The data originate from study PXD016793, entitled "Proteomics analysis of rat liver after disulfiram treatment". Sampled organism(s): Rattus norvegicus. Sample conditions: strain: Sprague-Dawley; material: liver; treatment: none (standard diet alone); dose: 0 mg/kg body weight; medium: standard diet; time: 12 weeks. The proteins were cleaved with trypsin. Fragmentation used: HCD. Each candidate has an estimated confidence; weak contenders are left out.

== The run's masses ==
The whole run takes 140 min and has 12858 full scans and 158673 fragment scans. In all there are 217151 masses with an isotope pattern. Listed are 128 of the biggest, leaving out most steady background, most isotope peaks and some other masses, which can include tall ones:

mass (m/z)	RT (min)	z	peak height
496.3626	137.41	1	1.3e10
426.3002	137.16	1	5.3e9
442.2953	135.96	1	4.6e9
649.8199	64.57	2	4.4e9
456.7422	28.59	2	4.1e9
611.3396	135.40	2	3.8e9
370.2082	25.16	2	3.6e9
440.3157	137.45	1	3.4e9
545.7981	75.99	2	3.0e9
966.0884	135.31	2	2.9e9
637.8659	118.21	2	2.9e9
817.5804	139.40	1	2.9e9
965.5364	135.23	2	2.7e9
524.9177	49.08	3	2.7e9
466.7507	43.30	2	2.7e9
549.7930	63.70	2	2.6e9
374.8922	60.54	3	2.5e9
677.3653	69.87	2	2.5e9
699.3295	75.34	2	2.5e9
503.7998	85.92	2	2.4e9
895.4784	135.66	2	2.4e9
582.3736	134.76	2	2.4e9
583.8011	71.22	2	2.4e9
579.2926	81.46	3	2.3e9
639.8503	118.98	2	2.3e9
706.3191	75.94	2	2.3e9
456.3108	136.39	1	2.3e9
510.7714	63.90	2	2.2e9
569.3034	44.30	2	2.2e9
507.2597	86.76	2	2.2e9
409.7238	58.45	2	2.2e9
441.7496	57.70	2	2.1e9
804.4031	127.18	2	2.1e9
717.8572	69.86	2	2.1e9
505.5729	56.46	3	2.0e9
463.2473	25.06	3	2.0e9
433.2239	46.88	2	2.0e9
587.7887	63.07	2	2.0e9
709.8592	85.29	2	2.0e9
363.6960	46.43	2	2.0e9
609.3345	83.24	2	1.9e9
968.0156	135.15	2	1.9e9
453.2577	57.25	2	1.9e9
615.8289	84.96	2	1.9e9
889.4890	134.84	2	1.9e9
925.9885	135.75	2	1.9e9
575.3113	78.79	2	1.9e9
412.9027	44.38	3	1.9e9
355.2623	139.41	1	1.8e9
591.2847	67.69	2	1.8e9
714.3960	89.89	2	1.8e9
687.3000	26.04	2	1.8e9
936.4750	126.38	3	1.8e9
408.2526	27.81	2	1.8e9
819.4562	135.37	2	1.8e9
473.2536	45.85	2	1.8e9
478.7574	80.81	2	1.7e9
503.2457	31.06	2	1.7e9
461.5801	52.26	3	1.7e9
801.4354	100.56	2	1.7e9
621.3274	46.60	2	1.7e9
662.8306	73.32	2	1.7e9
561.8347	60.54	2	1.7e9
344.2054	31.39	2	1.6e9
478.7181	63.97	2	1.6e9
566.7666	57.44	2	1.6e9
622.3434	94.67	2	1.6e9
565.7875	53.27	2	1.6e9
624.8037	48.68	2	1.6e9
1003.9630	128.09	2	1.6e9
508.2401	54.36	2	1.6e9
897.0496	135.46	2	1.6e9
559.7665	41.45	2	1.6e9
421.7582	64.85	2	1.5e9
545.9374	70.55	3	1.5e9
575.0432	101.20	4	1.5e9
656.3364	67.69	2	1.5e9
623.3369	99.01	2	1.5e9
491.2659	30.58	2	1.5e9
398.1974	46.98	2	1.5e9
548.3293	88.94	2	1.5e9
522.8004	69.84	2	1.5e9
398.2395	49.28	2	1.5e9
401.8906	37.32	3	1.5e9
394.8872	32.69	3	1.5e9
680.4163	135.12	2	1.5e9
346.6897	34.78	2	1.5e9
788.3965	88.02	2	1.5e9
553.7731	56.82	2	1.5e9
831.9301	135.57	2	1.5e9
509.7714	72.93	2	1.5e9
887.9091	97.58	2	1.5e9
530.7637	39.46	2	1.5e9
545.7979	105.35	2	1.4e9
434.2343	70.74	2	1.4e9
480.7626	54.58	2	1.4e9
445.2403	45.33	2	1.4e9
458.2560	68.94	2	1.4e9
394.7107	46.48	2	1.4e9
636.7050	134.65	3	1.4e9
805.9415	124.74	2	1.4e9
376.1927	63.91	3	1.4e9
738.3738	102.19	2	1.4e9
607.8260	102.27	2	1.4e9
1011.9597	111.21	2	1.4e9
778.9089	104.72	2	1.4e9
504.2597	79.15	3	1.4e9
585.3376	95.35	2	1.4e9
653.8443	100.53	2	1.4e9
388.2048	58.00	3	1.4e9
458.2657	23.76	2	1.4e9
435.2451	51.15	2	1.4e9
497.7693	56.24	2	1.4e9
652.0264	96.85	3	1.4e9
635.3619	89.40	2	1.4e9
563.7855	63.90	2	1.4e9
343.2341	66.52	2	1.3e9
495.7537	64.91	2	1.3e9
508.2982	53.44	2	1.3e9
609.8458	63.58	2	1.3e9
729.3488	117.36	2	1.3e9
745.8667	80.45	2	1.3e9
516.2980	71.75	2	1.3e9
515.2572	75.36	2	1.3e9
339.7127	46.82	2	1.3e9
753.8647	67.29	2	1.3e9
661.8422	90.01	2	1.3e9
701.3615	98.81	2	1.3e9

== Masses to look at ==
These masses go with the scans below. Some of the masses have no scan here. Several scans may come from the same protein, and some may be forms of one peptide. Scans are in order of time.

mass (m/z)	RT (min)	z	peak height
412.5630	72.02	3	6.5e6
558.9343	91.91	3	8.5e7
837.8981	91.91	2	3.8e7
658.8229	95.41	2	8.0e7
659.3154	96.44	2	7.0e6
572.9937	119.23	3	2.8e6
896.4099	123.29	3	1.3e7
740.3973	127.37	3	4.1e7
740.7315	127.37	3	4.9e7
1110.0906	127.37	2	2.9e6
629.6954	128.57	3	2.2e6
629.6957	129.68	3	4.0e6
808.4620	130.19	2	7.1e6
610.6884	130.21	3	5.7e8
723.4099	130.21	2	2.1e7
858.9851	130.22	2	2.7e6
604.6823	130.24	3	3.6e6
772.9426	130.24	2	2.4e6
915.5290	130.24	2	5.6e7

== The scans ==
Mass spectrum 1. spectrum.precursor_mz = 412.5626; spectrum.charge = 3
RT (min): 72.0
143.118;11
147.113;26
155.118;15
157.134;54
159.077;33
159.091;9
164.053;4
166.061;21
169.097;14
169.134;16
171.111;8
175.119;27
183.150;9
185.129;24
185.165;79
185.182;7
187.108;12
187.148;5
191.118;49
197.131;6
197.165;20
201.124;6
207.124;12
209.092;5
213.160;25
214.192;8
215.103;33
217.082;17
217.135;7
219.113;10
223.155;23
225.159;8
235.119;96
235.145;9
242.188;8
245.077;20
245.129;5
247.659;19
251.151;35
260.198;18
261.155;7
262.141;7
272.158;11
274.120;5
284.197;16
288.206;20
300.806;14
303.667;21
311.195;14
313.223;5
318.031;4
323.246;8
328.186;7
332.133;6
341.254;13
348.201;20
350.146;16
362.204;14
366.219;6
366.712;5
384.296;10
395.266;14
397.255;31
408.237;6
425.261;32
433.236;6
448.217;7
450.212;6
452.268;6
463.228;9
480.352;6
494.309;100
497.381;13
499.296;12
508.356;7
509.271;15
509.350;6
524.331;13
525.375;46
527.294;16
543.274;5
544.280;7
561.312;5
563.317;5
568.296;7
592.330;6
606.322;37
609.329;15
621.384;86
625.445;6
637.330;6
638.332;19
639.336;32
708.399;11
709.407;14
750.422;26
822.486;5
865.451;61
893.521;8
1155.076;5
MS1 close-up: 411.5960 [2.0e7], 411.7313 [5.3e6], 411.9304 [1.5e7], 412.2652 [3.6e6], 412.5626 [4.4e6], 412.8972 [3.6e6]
Explained peaks:
159.077 → b(2)
175.119 → y(1)
272.158 → b(3)
288.206 → y(2)
311.195 → y(5) 2+
366.712 → y(6)-H2O 2+
408.237 → y(3)-NH3
425.261 → y(3)
433.236 → y(7) 2+
524.331 → y(4)
621.384 → y(5)
750.422 → y(6)
865.451 → y(7)
Best match: SALVDEPVHIR (confidence 0.99)

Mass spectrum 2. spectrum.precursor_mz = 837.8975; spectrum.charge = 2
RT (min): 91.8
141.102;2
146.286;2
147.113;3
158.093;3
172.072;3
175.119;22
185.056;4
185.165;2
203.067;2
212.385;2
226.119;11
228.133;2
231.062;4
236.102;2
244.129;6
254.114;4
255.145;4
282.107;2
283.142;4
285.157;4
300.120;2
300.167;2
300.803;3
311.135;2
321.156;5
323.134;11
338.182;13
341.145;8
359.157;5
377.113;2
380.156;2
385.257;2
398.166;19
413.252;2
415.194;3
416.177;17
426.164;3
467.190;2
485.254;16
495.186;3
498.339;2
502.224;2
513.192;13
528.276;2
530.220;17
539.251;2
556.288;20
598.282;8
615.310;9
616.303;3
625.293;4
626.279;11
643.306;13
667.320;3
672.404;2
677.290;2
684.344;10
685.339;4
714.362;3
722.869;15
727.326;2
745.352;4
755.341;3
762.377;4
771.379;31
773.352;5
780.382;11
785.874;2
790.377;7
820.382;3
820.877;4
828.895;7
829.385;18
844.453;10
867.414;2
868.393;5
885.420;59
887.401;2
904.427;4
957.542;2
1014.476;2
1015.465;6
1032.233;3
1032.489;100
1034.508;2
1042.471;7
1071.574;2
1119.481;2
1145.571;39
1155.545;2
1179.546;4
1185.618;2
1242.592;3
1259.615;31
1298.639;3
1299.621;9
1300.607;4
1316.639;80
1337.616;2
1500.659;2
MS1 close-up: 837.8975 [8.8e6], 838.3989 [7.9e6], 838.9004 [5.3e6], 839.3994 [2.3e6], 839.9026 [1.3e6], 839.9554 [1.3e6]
Explained peaks:
158.093 → y(1)-NH3
172.072 → internal GN
175.119 → y(1)
203.067 → a(2)
228.133 → internal NL
231.062 → b(2)
244.129 → internal DK
285.157 → internal GNL
300.167 → internal KGN
321.156 → y(2)-NH3
338.182 → y(2)
341.145 → b(3)-H2O
359.157 → b(3)
398.166 → b(4)-H2O
413.252 → internal KGNL
415.194 → internal DKGN
416.177 → b(4)
485.254 → y(3)
502.224 → a(5)
513.192 → b(5)-NH3
530.220 → b(5)
556.288 → y(4)
615.310 → a(6)
625.293 → b(6)-H2O
626.279 → b(6)-NH3
643.306 → b(6)
667.320 → y(5)-NH3
684.344 → y(5)
714.362 → y(12)-NH3 2+
722.869 → y(12) 2+
762.377 → a(7)
771.379 → y(6)
773.352 → b(7)-NH3
780.382 → y(13) 2+
790.377 → b(7)
828.895 → precursor-H2O 2+
829.385 → precursor-NH3 2+
867.414 → y(7)-H2O
868.393 → y(7)-NH3
885.420 → y(7)
1014.476 → y(8)-H2O
1015.465 → y(8)-NH3
1032.489 → y(8)
1145.571 → y(9)
1242.592 → y(10)-NH3
1259.615 → y(10)
1298.639 → y(11)-H2O
1299.621 → y(11)-NH3
1316.639 → y(11)
1337.616 → b(12)
1500.659 → b(13)
Best match: DDKGNLFNSQAFYR (confidence 0.99)

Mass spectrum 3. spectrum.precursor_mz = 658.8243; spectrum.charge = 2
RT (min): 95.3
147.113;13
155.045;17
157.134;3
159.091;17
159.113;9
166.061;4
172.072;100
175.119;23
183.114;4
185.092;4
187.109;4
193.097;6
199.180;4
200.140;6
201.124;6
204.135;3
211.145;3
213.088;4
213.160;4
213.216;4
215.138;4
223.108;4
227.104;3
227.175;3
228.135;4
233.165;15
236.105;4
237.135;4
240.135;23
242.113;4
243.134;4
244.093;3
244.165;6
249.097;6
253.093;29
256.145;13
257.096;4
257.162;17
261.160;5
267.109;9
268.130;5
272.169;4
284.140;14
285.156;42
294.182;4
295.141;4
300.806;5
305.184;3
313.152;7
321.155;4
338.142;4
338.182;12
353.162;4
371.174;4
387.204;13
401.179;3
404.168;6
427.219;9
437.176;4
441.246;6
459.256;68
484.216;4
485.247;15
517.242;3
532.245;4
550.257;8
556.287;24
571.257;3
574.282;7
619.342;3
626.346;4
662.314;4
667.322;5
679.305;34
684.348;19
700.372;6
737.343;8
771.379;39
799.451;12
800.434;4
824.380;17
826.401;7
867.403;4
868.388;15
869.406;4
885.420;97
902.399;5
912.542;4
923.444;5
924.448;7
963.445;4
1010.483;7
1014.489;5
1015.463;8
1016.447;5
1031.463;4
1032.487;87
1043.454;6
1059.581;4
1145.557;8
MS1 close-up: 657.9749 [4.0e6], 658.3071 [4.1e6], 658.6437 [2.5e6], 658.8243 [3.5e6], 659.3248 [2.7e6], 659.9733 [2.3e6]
Against scan 2, the neutral mass is about 358.15 Da lighter. The peaks in common include scan 2's y(2), y(3), y(4), y(5), y(6), y(7), y(8) and y(9). Moved by the same mass: scan 2's b(5) to 172.072 (b(2) here), b(6) to 285.156 (b(3) here).
Explained peaks:
155.045 → b(2)-NH3
172.072 → b(2)
175.119 → y(1)
200.140 → internal NL-CO
228.135 → internal NL
233.165 → internal LF-CO
257.162 → a(3)
261.160 → internal LF
268.130 → b(3)-NH3
285.156 → b(3)
321.155 → y(2)-NH3
338.182 → y(2)
401.179 → internal NSQA
485.247 → y(3)
556.287 → y(4)
667.322 → y(5)-NH3
684.348 → y(5)
771.379 → y(6)
867.403 → y(7)-H2O
868.388 → y(7)-NH3
885.420 → y(7)
1014.489 → y(8)-H2O
1015.463 → y(8)-NH3
1032.487 → y(8)
1145.557 → y(9)
Best match: GNLFNSQAFYR (confidence 0.99)

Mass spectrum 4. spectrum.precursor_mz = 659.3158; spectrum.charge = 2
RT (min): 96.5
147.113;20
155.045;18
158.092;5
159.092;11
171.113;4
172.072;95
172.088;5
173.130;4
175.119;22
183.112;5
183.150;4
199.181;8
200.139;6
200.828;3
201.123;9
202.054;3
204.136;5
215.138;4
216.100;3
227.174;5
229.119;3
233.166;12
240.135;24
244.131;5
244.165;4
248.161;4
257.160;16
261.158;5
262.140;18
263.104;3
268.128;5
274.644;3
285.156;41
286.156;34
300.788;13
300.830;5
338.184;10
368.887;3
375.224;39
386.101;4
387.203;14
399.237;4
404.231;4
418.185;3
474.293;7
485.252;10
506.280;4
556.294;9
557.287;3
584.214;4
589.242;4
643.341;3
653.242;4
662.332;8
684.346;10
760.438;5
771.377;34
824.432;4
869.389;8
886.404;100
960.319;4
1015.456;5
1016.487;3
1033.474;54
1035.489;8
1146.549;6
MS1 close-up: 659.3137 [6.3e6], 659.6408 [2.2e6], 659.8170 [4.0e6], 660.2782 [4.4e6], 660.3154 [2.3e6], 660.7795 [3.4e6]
Against scan 3, the neutral mass is about 0.98 Da heavier. The peaks in common include that scan's b(2), b(3), y(1), y(2), y(3), y(5) and y(6). Shifted by that mass: that scan's y(7) to 886.404, y(8) to 1033.474, y(9) to 1146.549.
Explained peaks:
155.045 → b(2)-NH3
158.092 → y(1)-NH3
172.072 → b(2)
175.119 → y(1)
216.100 → internal SQ
233.166 → internal LF-CO
257.160 → a(3)
261.158 → internal LF
263.104 → internal FN(+0.98)
268.128 → b(3)-NH3
285.156 → b(3)
338.184 → y(2)
485.252 → y(3)
684.346 → y(5)
771.377 → y(6)
886.404 → y(7)
1015.456 → y(8)-H2O
1033.474 → y(8)
1146.549 → y(9)
Best match: GNLFN(+0.98)SQAFYR (confidence 0.99)

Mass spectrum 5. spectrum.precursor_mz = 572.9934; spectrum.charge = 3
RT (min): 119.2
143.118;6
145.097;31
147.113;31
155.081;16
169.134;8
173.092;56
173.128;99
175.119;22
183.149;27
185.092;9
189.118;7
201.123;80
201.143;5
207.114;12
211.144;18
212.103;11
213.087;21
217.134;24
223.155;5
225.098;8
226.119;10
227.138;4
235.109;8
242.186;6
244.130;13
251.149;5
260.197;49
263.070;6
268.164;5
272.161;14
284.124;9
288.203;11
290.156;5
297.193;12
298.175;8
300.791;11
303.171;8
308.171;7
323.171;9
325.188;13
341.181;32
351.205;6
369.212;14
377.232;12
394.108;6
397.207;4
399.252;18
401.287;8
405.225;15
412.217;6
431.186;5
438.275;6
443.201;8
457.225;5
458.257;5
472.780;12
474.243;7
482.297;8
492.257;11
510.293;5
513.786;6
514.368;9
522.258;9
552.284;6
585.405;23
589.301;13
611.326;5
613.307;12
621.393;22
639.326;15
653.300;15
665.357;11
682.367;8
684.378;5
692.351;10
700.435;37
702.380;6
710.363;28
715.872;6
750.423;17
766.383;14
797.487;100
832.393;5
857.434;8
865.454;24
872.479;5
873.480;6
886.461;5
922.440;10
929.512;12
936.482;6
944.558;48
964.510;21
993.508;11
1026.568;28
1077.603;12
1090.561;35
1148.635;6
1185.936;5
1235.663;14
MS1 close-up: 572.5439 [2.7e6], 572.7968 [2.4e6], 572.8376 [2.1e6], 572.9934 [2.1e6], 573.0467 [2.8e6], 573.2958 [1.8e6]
Compared with scan 1, the neutral mass is about 481.29 Da heavier. Shared peaks include that scan's y(1), y(2), y(5), y(6) and y(7).
Explained peaks:
145.097 → a(2)
155.081 → b(2)-H2O
173.092 → b(2)
175.119 → y(1)
272.161 → b(3)
288.203 → y(2)
351.205 → b(4)-H2O
369.212 → b(4)
474.243 → y(8)-NH3 2+
482.297 → b(5)
621.393 → y(5)
750.423 → y(6)
865.454 → y(7)
964.510 → y(8)
1077.603 → y(9)
1148.635 → y(10)
1235.663 → y(11)
Best match: TAVPLSALVDEPVHIR (confidence 0.99)

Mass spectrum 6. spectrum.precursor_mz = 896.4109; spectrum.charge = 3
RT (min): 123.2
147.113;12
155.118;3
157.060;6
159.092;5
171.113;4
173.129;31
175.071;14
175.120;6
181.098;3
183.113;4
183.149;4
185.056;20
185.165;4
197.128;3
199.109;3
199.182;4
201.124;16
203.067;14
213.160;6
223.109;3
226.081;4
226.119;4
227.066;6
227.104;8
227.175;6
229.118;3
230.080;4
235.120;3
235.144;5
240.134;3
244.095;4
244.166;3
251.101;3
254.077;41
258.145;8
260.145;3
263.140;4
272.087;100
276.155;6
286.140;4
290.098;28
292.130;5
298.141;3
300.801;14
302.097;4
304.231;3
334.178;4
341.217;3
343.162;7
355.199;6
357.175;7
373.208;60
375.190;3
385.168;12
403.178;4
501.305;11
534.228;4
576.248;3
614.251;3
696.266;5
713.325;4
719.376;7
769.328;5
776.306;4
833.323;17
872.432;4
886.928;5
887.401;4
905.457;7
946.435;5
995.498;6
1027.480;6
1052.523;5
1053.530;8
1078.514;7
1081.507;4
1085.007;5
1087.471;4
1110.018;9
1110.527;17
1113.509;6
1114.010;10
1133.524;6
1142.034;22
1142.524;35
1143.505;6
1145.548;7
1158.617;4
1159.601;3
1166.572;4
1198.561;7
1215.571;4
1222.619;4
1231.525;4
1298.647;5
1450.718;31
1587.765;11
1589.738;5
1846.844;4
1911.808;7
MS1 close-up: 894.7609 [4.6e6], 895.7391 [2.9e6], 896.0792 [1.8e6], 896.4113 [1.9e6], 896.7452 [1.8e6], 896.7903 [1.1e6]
Explained peaks:
147.113 → y(1)
159.092 → imm. W
171.113 → internal LG
173.129 → internal SL-CO
175.071 → a(2)
183.113 → internal SL-H2O
185.056 → b(2)-H2O
199.109 → internal PE-CO
201.124 → internal SL
203.067 → b(2)
227.104 → internal PE
235.120 → internal HP
258.145 → y(2)-H2O
260.145 → internal MK
272.087 → b(3)-H2O
276.155 → y(2)
290.098 → b(3)
343.162 → internal LGGD
355.199 → y(3)-H2O
373.208 → y(3)
375.190 → a(4)
385.168 → b(4)-H2O
403.178 → b(4)
501.305 → y(4)
614.251 → b(7)-H2O
719.376 → y(6)
872.432 → y(15) 2+
905.457 → y(7)
1027.480 → y(17) 2+
1052.523 → y(8)
1053.530 → y(8) isotope
1081.507 → y(19)-CH4SO 2+
1085.007 → y(18) 2+
1110.018 → y(20)-CH4SO 2+
1110.527 → y(20)-CH4SO 2+ isotope
1113.509 → y(19) 2+
1114.010 → y(19) 2+ isotope
1133.524 → y(20)-NH3 2+
1142.034 → y(20) 2+
1166.572 → y(21)-CH4SO 2+
1198.561 → y(21) 2+
1222.619 → y(10)
1450.718 → y(12)
1587.765 → y(13)
Best match: DSSLGGDYM(+15.99)GVHPMGLFWSMKPEK as its M+2 isotope (confidence 0.99)

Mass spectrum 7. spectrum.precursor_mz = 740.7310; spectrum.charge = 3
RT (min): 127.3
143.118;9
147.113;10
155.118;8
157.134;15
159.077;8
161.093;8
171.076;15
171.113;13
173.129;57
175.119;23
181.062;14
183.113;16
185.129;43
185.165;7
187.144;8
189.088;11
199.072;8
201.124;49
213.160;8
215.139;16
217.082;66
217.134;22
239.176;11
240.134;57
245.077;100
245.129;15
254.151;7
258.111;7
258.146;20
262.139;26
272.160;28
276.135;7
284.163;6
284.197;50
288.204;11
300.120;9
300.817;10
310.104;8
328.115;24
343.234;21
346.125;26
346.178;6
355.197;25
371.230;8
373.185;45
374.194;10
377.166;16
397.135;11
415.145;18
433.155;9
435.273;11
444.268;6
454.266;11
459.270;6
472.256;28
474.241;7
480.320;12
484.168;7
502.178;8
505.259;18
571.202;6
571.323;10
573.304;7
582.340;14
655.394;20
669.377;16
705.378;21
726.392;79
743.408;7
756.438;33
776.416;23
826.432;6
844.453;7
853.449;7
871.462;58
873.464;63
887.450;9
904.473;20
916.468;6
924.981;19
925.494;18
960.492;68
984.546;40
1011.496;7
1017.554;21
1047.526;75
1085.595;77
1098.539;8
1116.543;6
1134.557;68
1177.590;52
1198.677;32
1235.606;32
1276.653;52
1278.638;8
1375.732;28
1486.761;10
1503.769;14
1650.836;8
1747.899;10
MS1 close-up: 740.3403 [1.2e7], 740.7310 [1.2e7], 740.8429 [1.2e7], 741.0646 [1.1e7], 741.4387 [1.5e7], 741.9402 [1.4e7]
Explained peaks:
147.113 → y(1)
173.129 → a(2)
183.113 → b(2)-H2O
189.088 → y(3) 2+
201.124 → b(2)
240.134 → b(3)-H2O
254.151 → internal TGL-H2O
258.146 → b(3)
262.139 → y(2)
272.160 → internal TGL
343.234 → a(4)
346.178 → internal TPF
371.230 → b(4)
373.185 → internal PFQ
377.166 → y(3)
454.266 → b(5)-H2O
472.256 → internal PFQV
505.259 → y(4)
571.323 → internal PFQVV
705.378 → y(6)
776.416 → y(7)
826.432 → b(8)-H2O
844.453 → b(8)
887.450 → y(8)-NH3
904.473 → y(8)
916.468 → y(16)-NH3 2+
924.981 → y(16) 2+
1017.554 → y(9)
1177.590 → y(10)
1276.653 → y(11)
1375.732 → y(12)
1486.761 → y(13)-NH3
1503.769 → y(13)
1650.836 → y(14)
1747.899 → y(15)
Best match: VTGLTPFQVVC(+57.02)LQASLKDDK as its M+1 isotope (confidence 0.99)

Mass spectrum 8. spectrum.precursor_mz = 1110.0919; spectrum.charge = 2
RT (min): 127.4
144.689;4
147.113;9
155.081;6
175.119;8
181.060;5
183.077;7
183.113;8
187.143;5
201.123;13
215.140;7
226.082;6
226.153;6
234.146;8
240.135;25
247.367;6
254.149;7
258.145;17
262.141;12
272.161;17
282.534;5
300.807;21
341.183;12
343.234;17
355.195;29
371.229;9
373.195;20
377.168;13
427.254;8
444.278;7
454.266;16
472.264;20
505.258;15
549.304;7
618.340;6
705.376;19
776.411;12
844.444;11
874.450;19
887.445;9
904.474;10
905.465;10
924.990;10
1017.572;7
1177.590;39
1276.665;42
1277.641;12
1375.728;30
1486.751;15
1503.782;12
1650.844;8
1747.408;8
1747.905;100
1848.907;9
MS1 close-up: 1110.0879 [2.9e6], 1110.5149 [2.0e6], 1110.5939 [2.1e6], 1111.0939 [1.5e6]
Explained peaks:
147.113 → y(1)
183.113 → b(2)-H2O
187.143 → internal LT-CO
201.123 → b(2)
215.140 → internal LT
240.135 → b(3)-H2O
254.149 → internal TGL-H2O
258.145 → b(3)
262.141 → y(2)
272.161 → internal TGL
343.234 → a(4)
371.229 → b(4)
377.168 → y(3)
454.266 → b(5)-H2O
505.258 → y(4)
618.340 → y(5)
705.376 → y(6)
776.411 → y(7)
844.444 → b(8)
874.450 → y(15) 2+
887.445 → y(8)-NH3
904.474 → y(8)
924.990 → y(16) 2+
1017.572 → y(9)
1177.590 → y(10)
1276.665 → y(11)
1375.728 → y(12)
1486.751 → y(13)-NH3
1503.782 → y(13)
1650.844 → y(14)
1747.905 → y(15)
Best match: VTGLTPFQVVC(+57.02)LQASLKDDK (confidence 0.99)

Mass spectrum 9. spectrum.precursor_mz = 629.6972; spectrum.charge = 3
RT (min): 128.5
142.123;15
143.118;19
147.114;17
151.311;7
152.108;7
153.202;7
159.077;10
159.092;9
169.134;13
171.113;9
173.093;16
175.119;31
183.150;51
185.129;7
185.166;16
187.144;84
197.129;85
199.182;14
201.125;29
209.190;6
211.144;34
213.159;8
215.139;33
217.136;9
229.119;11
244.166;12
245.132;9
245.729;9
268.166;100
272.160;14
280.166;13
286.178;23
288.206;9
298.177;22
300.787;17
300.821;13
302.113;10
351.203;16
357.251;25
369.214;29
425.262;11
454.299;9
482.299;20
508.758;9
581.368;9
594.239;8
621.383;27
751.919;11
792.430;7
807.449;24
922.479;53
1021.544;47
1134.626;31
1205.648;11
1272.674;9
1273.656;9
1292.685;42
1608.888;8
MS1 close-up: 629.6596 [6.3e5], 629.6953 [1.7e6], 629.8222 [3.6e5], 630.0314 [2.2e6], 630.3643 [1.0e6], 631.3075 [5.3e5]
Compared with scan 5, the neutral mass is about 170.11 Da heavier. Shared peaks include scan 5's y(1), y(2) and y(5). Shifted by that mass: that scan's y(8) to 1134.626 (y(9) here).
Explained peaks:
143.118 → internal AV-CO
159.077 → internal SA
171.113 → internal AV
173.093 → internal TA
175.119 → y(1)
183.150 → internal PL-CO
185.129 → internal AL
185.166 → internal LV-CO
187.144 → a(2)
197.129 → b(2)-H2O
201.125 → internal LS
211.144 → internal PL
213.159 → internal LV
215.139 → b(2)
268.166 → b(3)-H2O
272.160 → internal TAV
280.166 → internal PLS-H2O
286.178 → b(3)
288.206 → y(2)
298.177 → internal PLS
369.214 → internal TAVP
425.262 → y(3)
482.299 → b(5)
581.368 → internal PLSALV
621.383 → y(5)
751.919 → y(13) 2+
807.449 → y(6)
922.479 → y(7)
1021.544 → y(8)
1134.626 → y(9)
1205.648 → y(10)
1292.685 → y(11)
Best match: LTAVPLSALVDE(+57.02)PVHIR (confidence 0.75)

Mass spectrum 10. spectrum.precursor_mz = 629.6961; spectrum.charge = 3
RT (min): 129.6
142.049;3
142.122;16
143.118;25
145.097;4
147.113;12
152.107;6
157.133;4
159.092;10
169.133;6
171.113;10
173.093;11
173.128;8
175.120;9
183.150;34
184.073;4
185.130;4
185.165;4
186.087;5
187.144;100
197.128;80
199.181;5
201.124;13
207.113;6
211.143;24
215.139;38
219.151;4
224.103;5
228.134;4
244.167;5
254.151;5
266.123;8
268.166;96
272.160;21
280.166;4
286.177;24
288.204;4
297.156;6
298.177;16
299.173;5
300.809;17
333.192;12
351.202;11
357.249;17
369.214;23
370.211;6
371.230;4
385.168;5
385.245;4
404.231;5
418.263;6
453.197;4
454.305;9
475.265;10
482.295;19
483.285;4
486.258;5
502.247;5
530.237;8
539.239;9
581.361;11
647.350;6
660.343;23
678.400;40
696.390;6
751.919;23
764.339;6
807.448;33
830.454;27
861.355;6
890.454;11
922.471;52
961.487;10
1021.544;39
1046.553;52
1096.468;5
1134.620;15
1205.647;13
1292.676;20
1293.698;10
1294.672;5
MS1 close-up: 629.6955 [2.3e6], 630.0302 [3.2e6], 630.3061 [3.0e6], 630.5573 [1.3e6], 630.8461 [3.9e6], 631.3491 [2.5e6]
Against scan 5, this peptide measures about 170.11 Da heavier. Recurring here: scan 5's y(1) and y(2). Shifted by that mass: scan 5's y(8) to 1134.620 (y(9) here).
Explained peaks:
143.118 → internal AV-CO
145.097 → internal TA-CO
157.133 → internal AL-CO
171.113 → internal AV
173.093 → internal TA
173.128 → internal LS-CO
175.120 → y(1)
183.150 → internal PL-CO
185.130 → internal AL
187.144 → a(2)
197.128 → b(2)-H2O
201.124 → internal LS
211.143 → internal PL
215.139 → b(2)
254.151 → internal TAV-H2O
268.166 → b(3)-H2O
272.160 → internal TAV
280.166 → internal PLS-H2O
286.177 → b(3)
288.204 → y(2)
298.177 → internal PLS
357.249 → a(4)
369.214 → internal TAVP
371.230 → internal SALV
385.245 → b(4)
404.231 → y(6) 2+
454.305 → a(5)
482.295 → b(5)
581.361 → y(4)
678.400 → y(5)
751.919 → y(13) 2+
807.448 → y(6)
922.471 → y(7)
1021.544 → y(8)
1134.620 → y(9)
1205.647 → y(10)
1292.676 → y(11)
Best match: LTAVPLSALVDEPVH(+57.02)IR (confidence 0.75)

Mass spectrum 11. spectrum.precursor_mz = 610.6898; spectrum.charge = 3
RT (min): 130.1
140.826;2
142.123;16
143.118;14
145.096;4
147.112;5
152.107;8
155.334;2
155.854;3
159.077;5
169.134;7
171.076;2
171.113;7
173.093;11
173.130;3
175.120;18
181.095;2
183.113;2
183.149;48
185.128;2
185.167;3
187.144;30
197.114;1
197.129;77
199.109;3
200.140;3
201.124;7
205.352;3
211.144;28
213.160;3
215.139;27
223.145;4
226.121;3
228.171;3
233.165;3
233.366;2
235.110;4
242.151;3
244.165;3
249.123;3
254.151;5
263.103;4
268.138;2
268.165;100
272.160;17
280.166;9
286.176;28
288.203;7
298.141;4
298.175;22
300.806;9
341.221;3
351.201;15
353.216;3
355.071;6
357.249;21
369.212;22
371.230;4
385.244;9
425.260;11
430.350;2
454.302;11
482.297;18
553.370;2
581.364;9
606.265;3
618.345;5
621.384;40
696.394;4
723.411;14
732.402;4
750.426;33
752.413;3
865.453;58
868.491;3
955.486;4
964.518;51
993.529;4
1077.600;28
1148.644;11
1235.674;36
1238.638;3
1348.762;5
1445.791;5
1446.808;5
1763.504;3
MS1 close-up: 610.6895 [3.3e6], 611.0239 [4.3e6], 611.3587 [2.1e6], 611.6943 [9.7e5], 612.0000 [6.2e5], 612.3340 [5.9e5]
Against scan 5, this peptide measures about 113.09 Da heavier. Shared peaks include scan 5's y(2), y(5), y(6), y(7), y(8), y(9), y(10) and y(11). Shifted by that mass: that scan's b(2) to 286.176 (b(3) here), b(3) to 385.244 (b(4) here), b(4) to 482.297 (b(5) here).
Explained peaks:
143.118 → internal AV-CO
145.096 → internal TA-CO
159.077 → internal SA
171.113 → internal AV
173.093 → internal TA
173.130 → internal LS-CO
175.120 → y(1)
183.113 → internal LS-H2O
183.149 → internal PL-CO
185.128 → internal AL
185.167 → internal LV-CO
187.144 → a(2)
197.129 → b(2)-H2O
201.124 → internal LS
211.144 → internal PL
213.160 → internal LV
215.139 → b(2)
254.151 → internal TAV-H2O
268.165 → b(3)-H2O
272.160 → internal TAV
280.166 → internal PLS-H2O
286.176 → b(3)
288.203 → y(2)
298.175 → internal PLS
357.249 → a(4)
369.212 → internal TAVP
371.230 → internal SALV
385.244 → b(4)
425.260 → y(3)
454.302 → a(5)
482.297 → b(5)
581.364 → internal PLSALV
618.345 → y(11) 2+
621.384 → y(5)
723.411 → y(13) 2+
750.426 → y(6)
865.453 → y(7)
964.518 → y(8)
1077.600 → y(9)
1148.644 → y(10)
1235.674 → y(11)
1348.762 → y(12)
Best match: LTAVPLSALVDEPVHIR (confidence 0.99)

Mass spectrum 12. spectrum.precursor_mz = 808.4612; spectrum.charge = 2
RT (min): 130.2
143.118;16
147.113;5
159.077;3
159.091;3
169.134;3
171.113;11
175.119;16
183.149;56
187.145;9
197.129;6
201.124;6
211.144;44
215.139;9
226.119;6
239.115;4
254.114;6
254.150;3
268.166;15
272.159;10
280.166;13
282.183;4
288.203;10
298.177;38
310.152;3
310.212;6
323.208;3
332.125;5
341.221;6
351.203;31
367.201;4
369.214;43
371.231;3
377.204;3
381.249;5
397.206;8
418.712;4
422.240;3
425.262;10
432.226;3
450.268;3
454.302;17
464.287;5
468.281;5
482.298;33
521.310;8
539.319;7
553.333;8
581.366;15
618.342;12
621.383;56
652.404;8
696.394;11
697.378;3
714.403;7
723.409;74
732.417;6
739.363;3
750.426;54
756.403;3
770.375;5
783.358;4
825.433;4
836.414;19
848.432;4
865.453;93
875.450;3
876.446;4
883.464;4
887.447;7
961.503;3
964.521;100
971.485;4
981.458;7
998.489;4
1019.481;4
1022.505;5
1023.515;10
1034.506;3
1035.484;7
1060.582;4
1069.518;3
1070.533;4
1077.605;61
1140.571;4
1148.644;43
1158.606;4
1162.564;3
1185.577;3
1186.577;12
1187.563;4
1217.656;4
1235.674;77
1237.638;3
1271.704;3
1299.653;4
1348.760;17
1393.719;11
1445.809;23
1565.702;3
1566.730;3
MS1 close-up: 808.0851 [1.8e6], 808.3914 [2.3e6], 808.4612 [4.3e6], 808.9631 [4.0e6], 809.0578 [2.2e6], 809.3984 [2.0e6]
Against scan 5, the neutral mass is about 101.05 Da lighter. The peaks in common include that scan's y(2), y(5), y(6), y(7), y(8), y(9), y(10) and y(11). Moved by the same mass: scan 5's b(3) to 171.113 (b(2) here), b(4) to 268.166 (b(3) here), b(5) to 381.249 (b(4) here).
Explained peaks:
143.118 → a(2)
159.077 → internal SA
169.134 → internal VP-CO
171.113 → b(2)
175.119 → y(1)
183.149 → internal PL-CO
197.129 → internal VP
201.124 → internal LS
211.144 → internal PL
254.150 → internal LSA-H2O
268.166 → b(3)
272.159 → internal LSA
280.166 → internal PLS-H2O
288.203 → y(2)
298.177 → internal PLS
310.212 → internal VPL
369.214 → internal PLSA
371.231 → internal SALV
381.249 → b(4)
425.262 → y(3)
450.268 → b(5)-H2O
468.281 → b(5)
482.298 → internal PLSAL
521.310 → b(6)-H2O
539.319 → b(6)
581.366 → internal PLSALV
618.342 → y(11) 2+
621.383 → y(5)
652.404 → b(7)
714.403 → y(13)-H2O 2+
723.409 → y(13) 2+
732.417 → y(6)-H2O
750.426 → y(6)
848.432 → y(7)-NH3
865.453 → y(7)
964.521 → y(8)
1060.582 → y(9)-NH3
1077.605 → y(9)
1148.644 → y(10)
1217.656 → y(11)-H2O
1235.674 → y(11)
1348.760 → y(12)
1445.809 → y(13)
Best match: AVPLSALVDEPVHIR (confidence 0.99)

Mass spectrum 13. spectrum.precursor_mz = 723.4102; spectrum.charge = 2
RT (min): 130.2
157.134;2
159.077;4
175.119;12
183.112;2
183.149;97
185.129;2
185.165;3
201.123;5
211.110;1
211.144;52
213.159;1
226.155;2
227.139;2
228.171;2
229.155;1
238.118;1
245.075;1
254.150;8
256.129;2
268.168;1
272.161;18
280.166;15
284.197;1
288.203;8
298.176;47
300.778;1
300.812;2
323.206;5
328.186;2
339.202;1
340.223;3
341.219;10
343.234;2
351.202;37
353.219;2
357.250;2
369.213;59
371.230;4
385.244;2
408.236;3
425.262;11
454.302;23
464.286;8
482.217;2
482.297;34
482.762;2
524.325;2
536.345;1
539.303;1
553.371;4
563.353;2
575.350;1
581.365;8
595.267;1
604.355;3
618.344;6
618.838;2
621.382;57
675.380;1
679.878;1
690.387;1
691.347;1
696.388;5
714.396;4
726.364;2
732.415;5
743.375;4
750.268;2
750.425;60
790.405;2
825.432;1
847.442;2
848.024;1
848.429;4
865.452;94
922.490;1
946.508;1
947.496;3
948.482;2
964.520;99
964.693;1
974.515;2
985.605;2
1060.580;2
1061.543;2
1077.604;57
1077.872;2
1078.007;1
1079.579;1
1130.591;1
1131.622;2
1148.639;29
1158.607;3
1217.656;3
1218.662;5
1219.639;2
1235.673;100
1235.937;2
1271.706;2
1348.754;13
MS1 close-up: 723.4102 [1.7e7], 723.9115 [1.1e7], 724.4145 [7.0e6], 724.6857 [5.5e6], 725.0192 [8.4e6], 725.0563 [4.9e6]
Relative to scan 12, this peptide measures about 170.10 Da lighter. The two peak together, so the shorter may have broken off the longer in the ion source. Recurring here: scan 12's y(6), y(7), y(8), y(9), y(10), y(11), y(11) 2+ and y(12). Shifted by that mass: scan 12's b(4) to 211.144 (b(2) here), b(5) to 298.176 (b(3) here), b(6) to 369.213 (b(4) here), b(7) to 482.297 (b(5) here).
Explained peaks:
157.134 → internal AL-CO
159.077 → internal SA
175.119 → y(1)
183.112 → internal LS-H2O
183.149 → a(2)
185.129 → internal AL
185.165 → internal LV-CO
201.123 → internal LS
211.144 → b(2)
213.159 → internal LV
245.075 → internal DE
254.150 → internal LSA-H2O
272.161 → internal LSA
280.166 → b(3)-H2O
284.197 → internal ALV
288.203 → y(2)
298.176 → b(3)
328.186 → internal LVD
341.219 → a(4)
351.202 → b(4)-H2O
369.213 → b(4)
371.230 → internal SALV
385.244 → internal LSAL
408.236 → y(3)-NH3
425.262 → y(3)
454.302 → a(5)
464.286 → b(5)-H2O
482.297 → b(5)
482.762 → y(8) 2+
524.325 → y(4)
539.303 → y(9) 2+
553.371 → a(6)
563.353 → b(6)-H2O
581.365 → b(6)
604.355 → y(5)-NH3
618.344 → y(11) 2+
621.382 → y(5)
696.388 → b(7)
714.396 → precursor-H2O 2+
732.415 → y(6)-H2O
750.425 → y(6)
825.432 → b(8)
847.442 → y(7)-H2O
848.429 → y(7)-NH3
865.452 → y(7)
922.490 → b(9)
946.508 → y(8)-H2O
947.496 → y(8)-NH3
964.520 → y(8)
1060.580 → y(9)-NH3
1077.604 → y(9)
1131.622 → y(10)-NH3
1148.639 → y(10)
1158.607 → b(11)
1217.656 → y(11)-H2O
1235.673 → y(11)
1271.706 → b(12)
1348.754 → y(12)
Best match: PLSALVDEPVHIR (confidence 0.99)

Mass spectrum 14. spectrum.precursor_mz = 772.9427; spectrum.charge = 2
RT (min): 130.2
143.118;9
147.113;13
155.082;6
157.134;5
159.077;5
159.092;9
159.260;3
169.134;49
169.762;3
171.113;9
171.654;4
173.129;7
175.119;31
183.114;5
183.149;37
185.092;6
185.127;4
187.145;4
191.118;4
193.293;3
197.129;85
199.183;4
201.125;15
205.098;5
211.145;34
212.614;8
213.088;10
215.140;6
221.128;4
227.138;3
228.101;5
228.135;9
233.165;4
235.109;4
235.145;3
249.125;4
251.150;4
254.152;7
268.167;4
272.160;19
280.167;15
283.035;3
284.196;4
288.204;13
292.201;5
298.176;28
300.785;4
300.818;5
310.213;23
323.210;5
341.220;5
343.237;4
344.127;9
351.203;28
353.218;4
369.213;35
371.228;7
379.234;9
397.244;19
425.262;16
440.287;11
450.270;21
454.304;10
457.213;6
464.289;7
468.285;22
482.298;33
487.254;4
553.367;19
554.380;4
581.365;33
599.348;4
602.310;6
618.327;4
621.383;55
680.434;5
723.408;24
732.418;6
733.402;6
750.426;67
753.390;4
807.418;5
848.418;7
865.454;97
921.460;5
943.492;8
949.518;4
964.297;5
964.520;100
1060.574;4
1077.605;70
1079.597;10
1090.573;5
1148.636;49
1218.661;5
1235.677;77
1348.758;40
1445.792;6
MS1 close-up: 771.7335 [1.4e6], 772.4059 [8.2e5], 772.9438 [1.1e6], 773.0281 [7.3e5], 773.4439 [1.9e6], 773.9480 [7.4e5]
Compared with scan 12, the neutral mass is about 71.04 Da lighter. The peaks in common include scan 12's y(6), y(7), y(8), y(9), y(10), y(11), y(12) and y(13) 2+. Moved by the same mass: scan 12's b(3) to 197.129 (b(2) here), b(4) to 310.213 (b(3) here), b(5) to 397.244 (b(4) here), b(6) to 468.285 (b(5) here), b(7) to 581.365 (b(6) here).
Explained peaks:
157.134 → internal AL-CO
159.077 → internal SA
169.134 → a(2)
173.129 → internal LS-CO
175.119 → y(1)
183.114 → internal LS-H2O
183.149 → internal PL-CO
185.127 → internal AL
197.129 → b(2)
201.125 → internal LS
211.145 → internal PL
251.150 → internal HI
254.152 → internal LSA-H2O
272.160 → internal LSA
280.167 → internal PLS-H2O
284.196 → internal ALV
288.204 → y(2)
292.201 → b(3)-H2O
298.176 → internal PLS
310.213 → b(3)
369.213 → internal PLSA
371.228 → internal SALV
379.234 → b(4)-H2O
397.244 → b(4)
425.262 → y(3)
440.287 → a(5)
450.270 → b(5)-H2O
468.285 → b(5)
482.298 → internal PLSAL
553.367 → a(6)
581.365 → b(6)
621.383 → y(5)
680.434 → b(7)
723.408 → y(13) 2+
732.418 → y(6)-H2O
733.402 → y(6)-NH3
750.426 → y(6)
848.418 → y(7)-NH3
865.454 → y(7)
964.520 → y(8)
1060.574 → y(9)-NH3
1077.605 → y(9)
1148.636 → y(10)
1218.661 → y(11)-NH3
1235.677 → y(11)
1348.758 → y(12)
Best match: VPLSALVDEPVHIR (confidence 0.99)

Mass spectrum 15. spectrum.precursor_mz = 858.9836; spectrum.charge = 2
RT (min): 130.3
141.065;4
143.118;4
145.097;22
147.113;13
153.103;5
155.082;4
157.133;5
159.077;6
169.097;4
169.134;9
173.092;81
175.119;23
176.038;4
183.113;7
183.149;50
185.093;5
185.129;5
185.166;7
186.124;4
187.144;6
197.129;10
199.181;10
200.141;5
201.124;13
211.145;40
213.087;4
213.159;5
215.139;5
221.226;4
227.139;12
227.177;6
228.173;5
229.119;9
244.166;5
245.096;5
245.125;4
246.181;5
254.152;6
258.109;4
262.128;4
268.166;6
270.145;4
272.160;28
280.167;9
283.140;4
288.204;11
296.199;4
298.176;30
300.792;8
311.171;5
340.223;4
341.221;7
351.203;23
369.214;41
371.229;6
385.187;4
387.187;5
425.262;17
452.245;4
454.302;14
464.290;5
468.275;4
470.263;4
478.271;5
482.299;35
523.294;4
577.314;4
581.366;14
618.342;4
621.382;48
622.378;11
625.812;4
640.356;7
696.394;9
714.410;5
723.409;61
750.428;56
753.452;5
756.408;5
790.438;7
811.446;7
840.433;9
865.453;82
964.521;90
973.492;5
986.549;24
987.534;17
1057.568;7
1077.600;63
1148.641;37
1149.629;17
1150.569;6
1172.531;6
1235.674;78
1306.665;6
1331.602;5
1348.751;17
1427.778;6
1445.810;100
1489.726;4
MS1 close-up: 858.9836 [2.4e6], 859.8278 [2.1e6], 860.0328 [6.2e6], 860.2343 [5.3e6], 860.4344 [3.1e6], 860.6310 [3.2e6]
Same neutral mass as scan 5, in a different charge state, but 11 min later. Recurring here: scan 5's y(2), y(5), y(6), y(7), y(8), y(9), y(10) and y(11).
Explained peaks:
141.065 → internal SA-H2O
145.097 → a(2)
155.082 → b(2)-H2O
157.133 → internal AL-CO
159.077 → internal SA
169.134 → internal VP-CO
173.092 → b(2)
175.119 → y(1)
183.113 → internal LS-H2O
183.149 → internal PL-CO
185.129 → internal AL
185.166 → internal LV-CO
197.129 → internal VP
201.124 → internal LS
211.145 → internal PL
213.159 → internal LV
244.166 → a(3)
254.152 → b(3)-H2O
268.166 → internal AVP
272.160 → b(3)
280.167 → internal PLS-H2O
288.204 → y(2)
298.176 → internal PLS
351.203 → b(4)-H2O
369.214 → b(4)
371.229 → internal SALV
425.262 → y(3)
454.302 → a(5)
464.290 → b(5)-H2O
482.299 → b(5)
581.366 → internal PLSALV
618.342 → y(11) 2+
621.382 → y(5)
714.410 → y(13)-H2O 2+
723.409 → y(13) 2+
750.428 → y(6)
753.452 → b(8)
865.453 → y(7)
964.521 → y(8)
1077.600 → y(9)
1148.641 → y(10)
1235.674 → y(11)
1348.751 → y(12)
1445.810 → y(13)
Best match: TAVPLSALVDEPVHIR (confidence 0.99)

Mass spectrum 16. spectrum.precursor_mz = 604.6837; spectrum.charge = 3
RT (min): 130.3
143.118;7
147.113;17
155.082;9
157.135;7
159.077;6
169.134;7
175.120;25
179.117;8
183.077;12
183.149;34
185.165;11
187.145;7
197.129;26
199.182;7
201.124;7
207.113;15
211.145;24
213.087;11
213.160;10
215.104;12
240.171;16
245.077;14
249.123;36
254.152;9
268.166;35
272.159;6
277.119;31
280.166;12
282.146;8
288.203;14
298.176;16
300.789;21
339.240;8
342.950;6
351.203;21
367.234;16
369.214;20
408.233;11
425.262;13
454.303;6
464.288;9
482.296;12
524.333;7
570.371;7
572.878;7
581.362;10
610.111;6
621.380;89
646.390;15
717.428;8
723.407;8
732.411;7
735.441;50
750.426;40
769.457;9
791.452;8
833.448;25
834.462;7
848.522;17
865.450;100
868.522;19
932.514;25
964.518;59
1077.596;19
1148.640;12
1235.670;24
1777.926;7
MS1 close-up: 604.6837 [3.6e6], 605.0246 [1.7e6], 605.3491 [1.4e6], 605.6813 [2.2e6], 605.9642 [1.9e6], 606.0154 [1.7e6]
Relative to scan 11, this peptide measures about 18.02 Da lighter. Shared peaks include that scan's y(5), y(6), y(7), y(8), y(9), y(10), y(11) and y(13) 2+. Shifted by that mass: that scan's b(3) to 268.166, b(4) to 367.234, b(5) to 464.288.
Explained peaks:
155.082 → internal T(-18.01)A
159.077 → internal SA
169.134 → a(2)
175.120 → y(1)
179.117 → b(2)-H2O
183.149 → internal PL-CO
185.165 → internal LV-CO
197.129 → b(2)
201.124 → internal LS
211.145 → internal PL
213.160 → internal LV
215.104 → internal VD
240.171 → a(3)
245.077 → internal DE
254.152 → y(4)-NH3 2+
268.166 → b(3)
272.159 → internal LSA
280.166 → internal PLS-H2O
288.203 → y(2)
298.176 → internal PLS
339.240 → a(4)
351.203 → internal T(-18.01)AVP
367.234 → b(4)
369.214 → internal PLSA
408.233 → y(3)-NH3
425.262 → y(3)
464.288 → b(5)
482.296 → internal PLSAL
524.333 → y(4)
581.362 → internal PLSALV
621.380 → y(5)
646.390 → b(7)-H2O
717.428 → b(8)-H2O
723.407 → y(13) 2+
732.411 → y(6)-H2O
735.441 → b(8)
750.426 → y(6)
848.522 → b(9)
865.450 → y(7)
964.518 → y(8)
1077.596 → y(9)
1148.640 → y(10)
1235.670 → y(11)
Best match: LT(-18.01)AVPLSALVDEPVHIR (confidence 0.90)

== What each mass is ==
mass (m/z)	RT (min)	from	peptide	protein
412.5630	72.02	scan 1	SALVDEPVHIR	Baat
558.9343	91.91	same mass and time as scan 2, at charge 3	DDKGNLFNSQAFYR	Baat
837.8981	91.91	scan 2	DDKGNLFNSQAFYR	Baat
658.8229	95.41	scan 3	GNLFNSQAFYR	Baat
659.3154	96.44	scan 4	GNLFN(+0.98)SQAFYR	Baat
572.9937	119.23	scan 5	TAVPLSALVDEPVHIR	Baat
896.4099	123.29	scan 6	DSSLGGDYM(+15.99)GVHPMGLFWSMKPEK as its M+2 isotope	Baat
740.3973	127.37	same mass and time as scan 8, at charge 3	VTGLTPFQVVC(+57.02)LQASLKDDK	Baat
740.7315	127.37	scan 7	VTGLTPFQVVC(+57.02)LQASLKDDK as its M+1 isotope	Baat
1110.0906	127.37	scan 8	VTGLTPFQVVC(+57.02)LQASLKDDK	Baat
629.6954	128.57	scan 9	LTAVPLSALVDE(+57.02)PVHIR (uncertain)	Baat, if the peptide is right
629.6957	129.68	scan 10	LTAVPLSALVDEPVH(+57.02)IR (uncertain)	Baat, if the peptide is right
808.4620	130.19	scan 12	AVPLSALVDEPVHIR	Baat
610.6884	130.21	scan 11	LTAVPLSALVDEPVHIR	Baat
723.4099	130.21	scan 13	PLSALVDEPVHIR	Baat
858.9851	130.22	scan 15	TAVPLSALVDEPVHIR	Baat
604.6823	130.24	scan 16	LT(-18.01)AVPLSALVDEPVHIR	Baat
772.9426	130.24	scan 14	VPLSALVDEPVHIR	Baat
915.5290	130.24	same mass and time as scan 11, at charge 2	LTAVPLSALVDEPVHIR	Baat

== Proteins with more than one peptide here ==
- Scans 1, 2, 3, 4, 5, 6, 7, 8, 11, 12, 13, 14, 15 and 16: 10 peptides of Bile acid-CoA:amino acid N-acyltransferase (Baat, Q63276). These scans cover residues 4-51 and 63-86 of its 420 residues. Scans 9 and 10 may belong here too.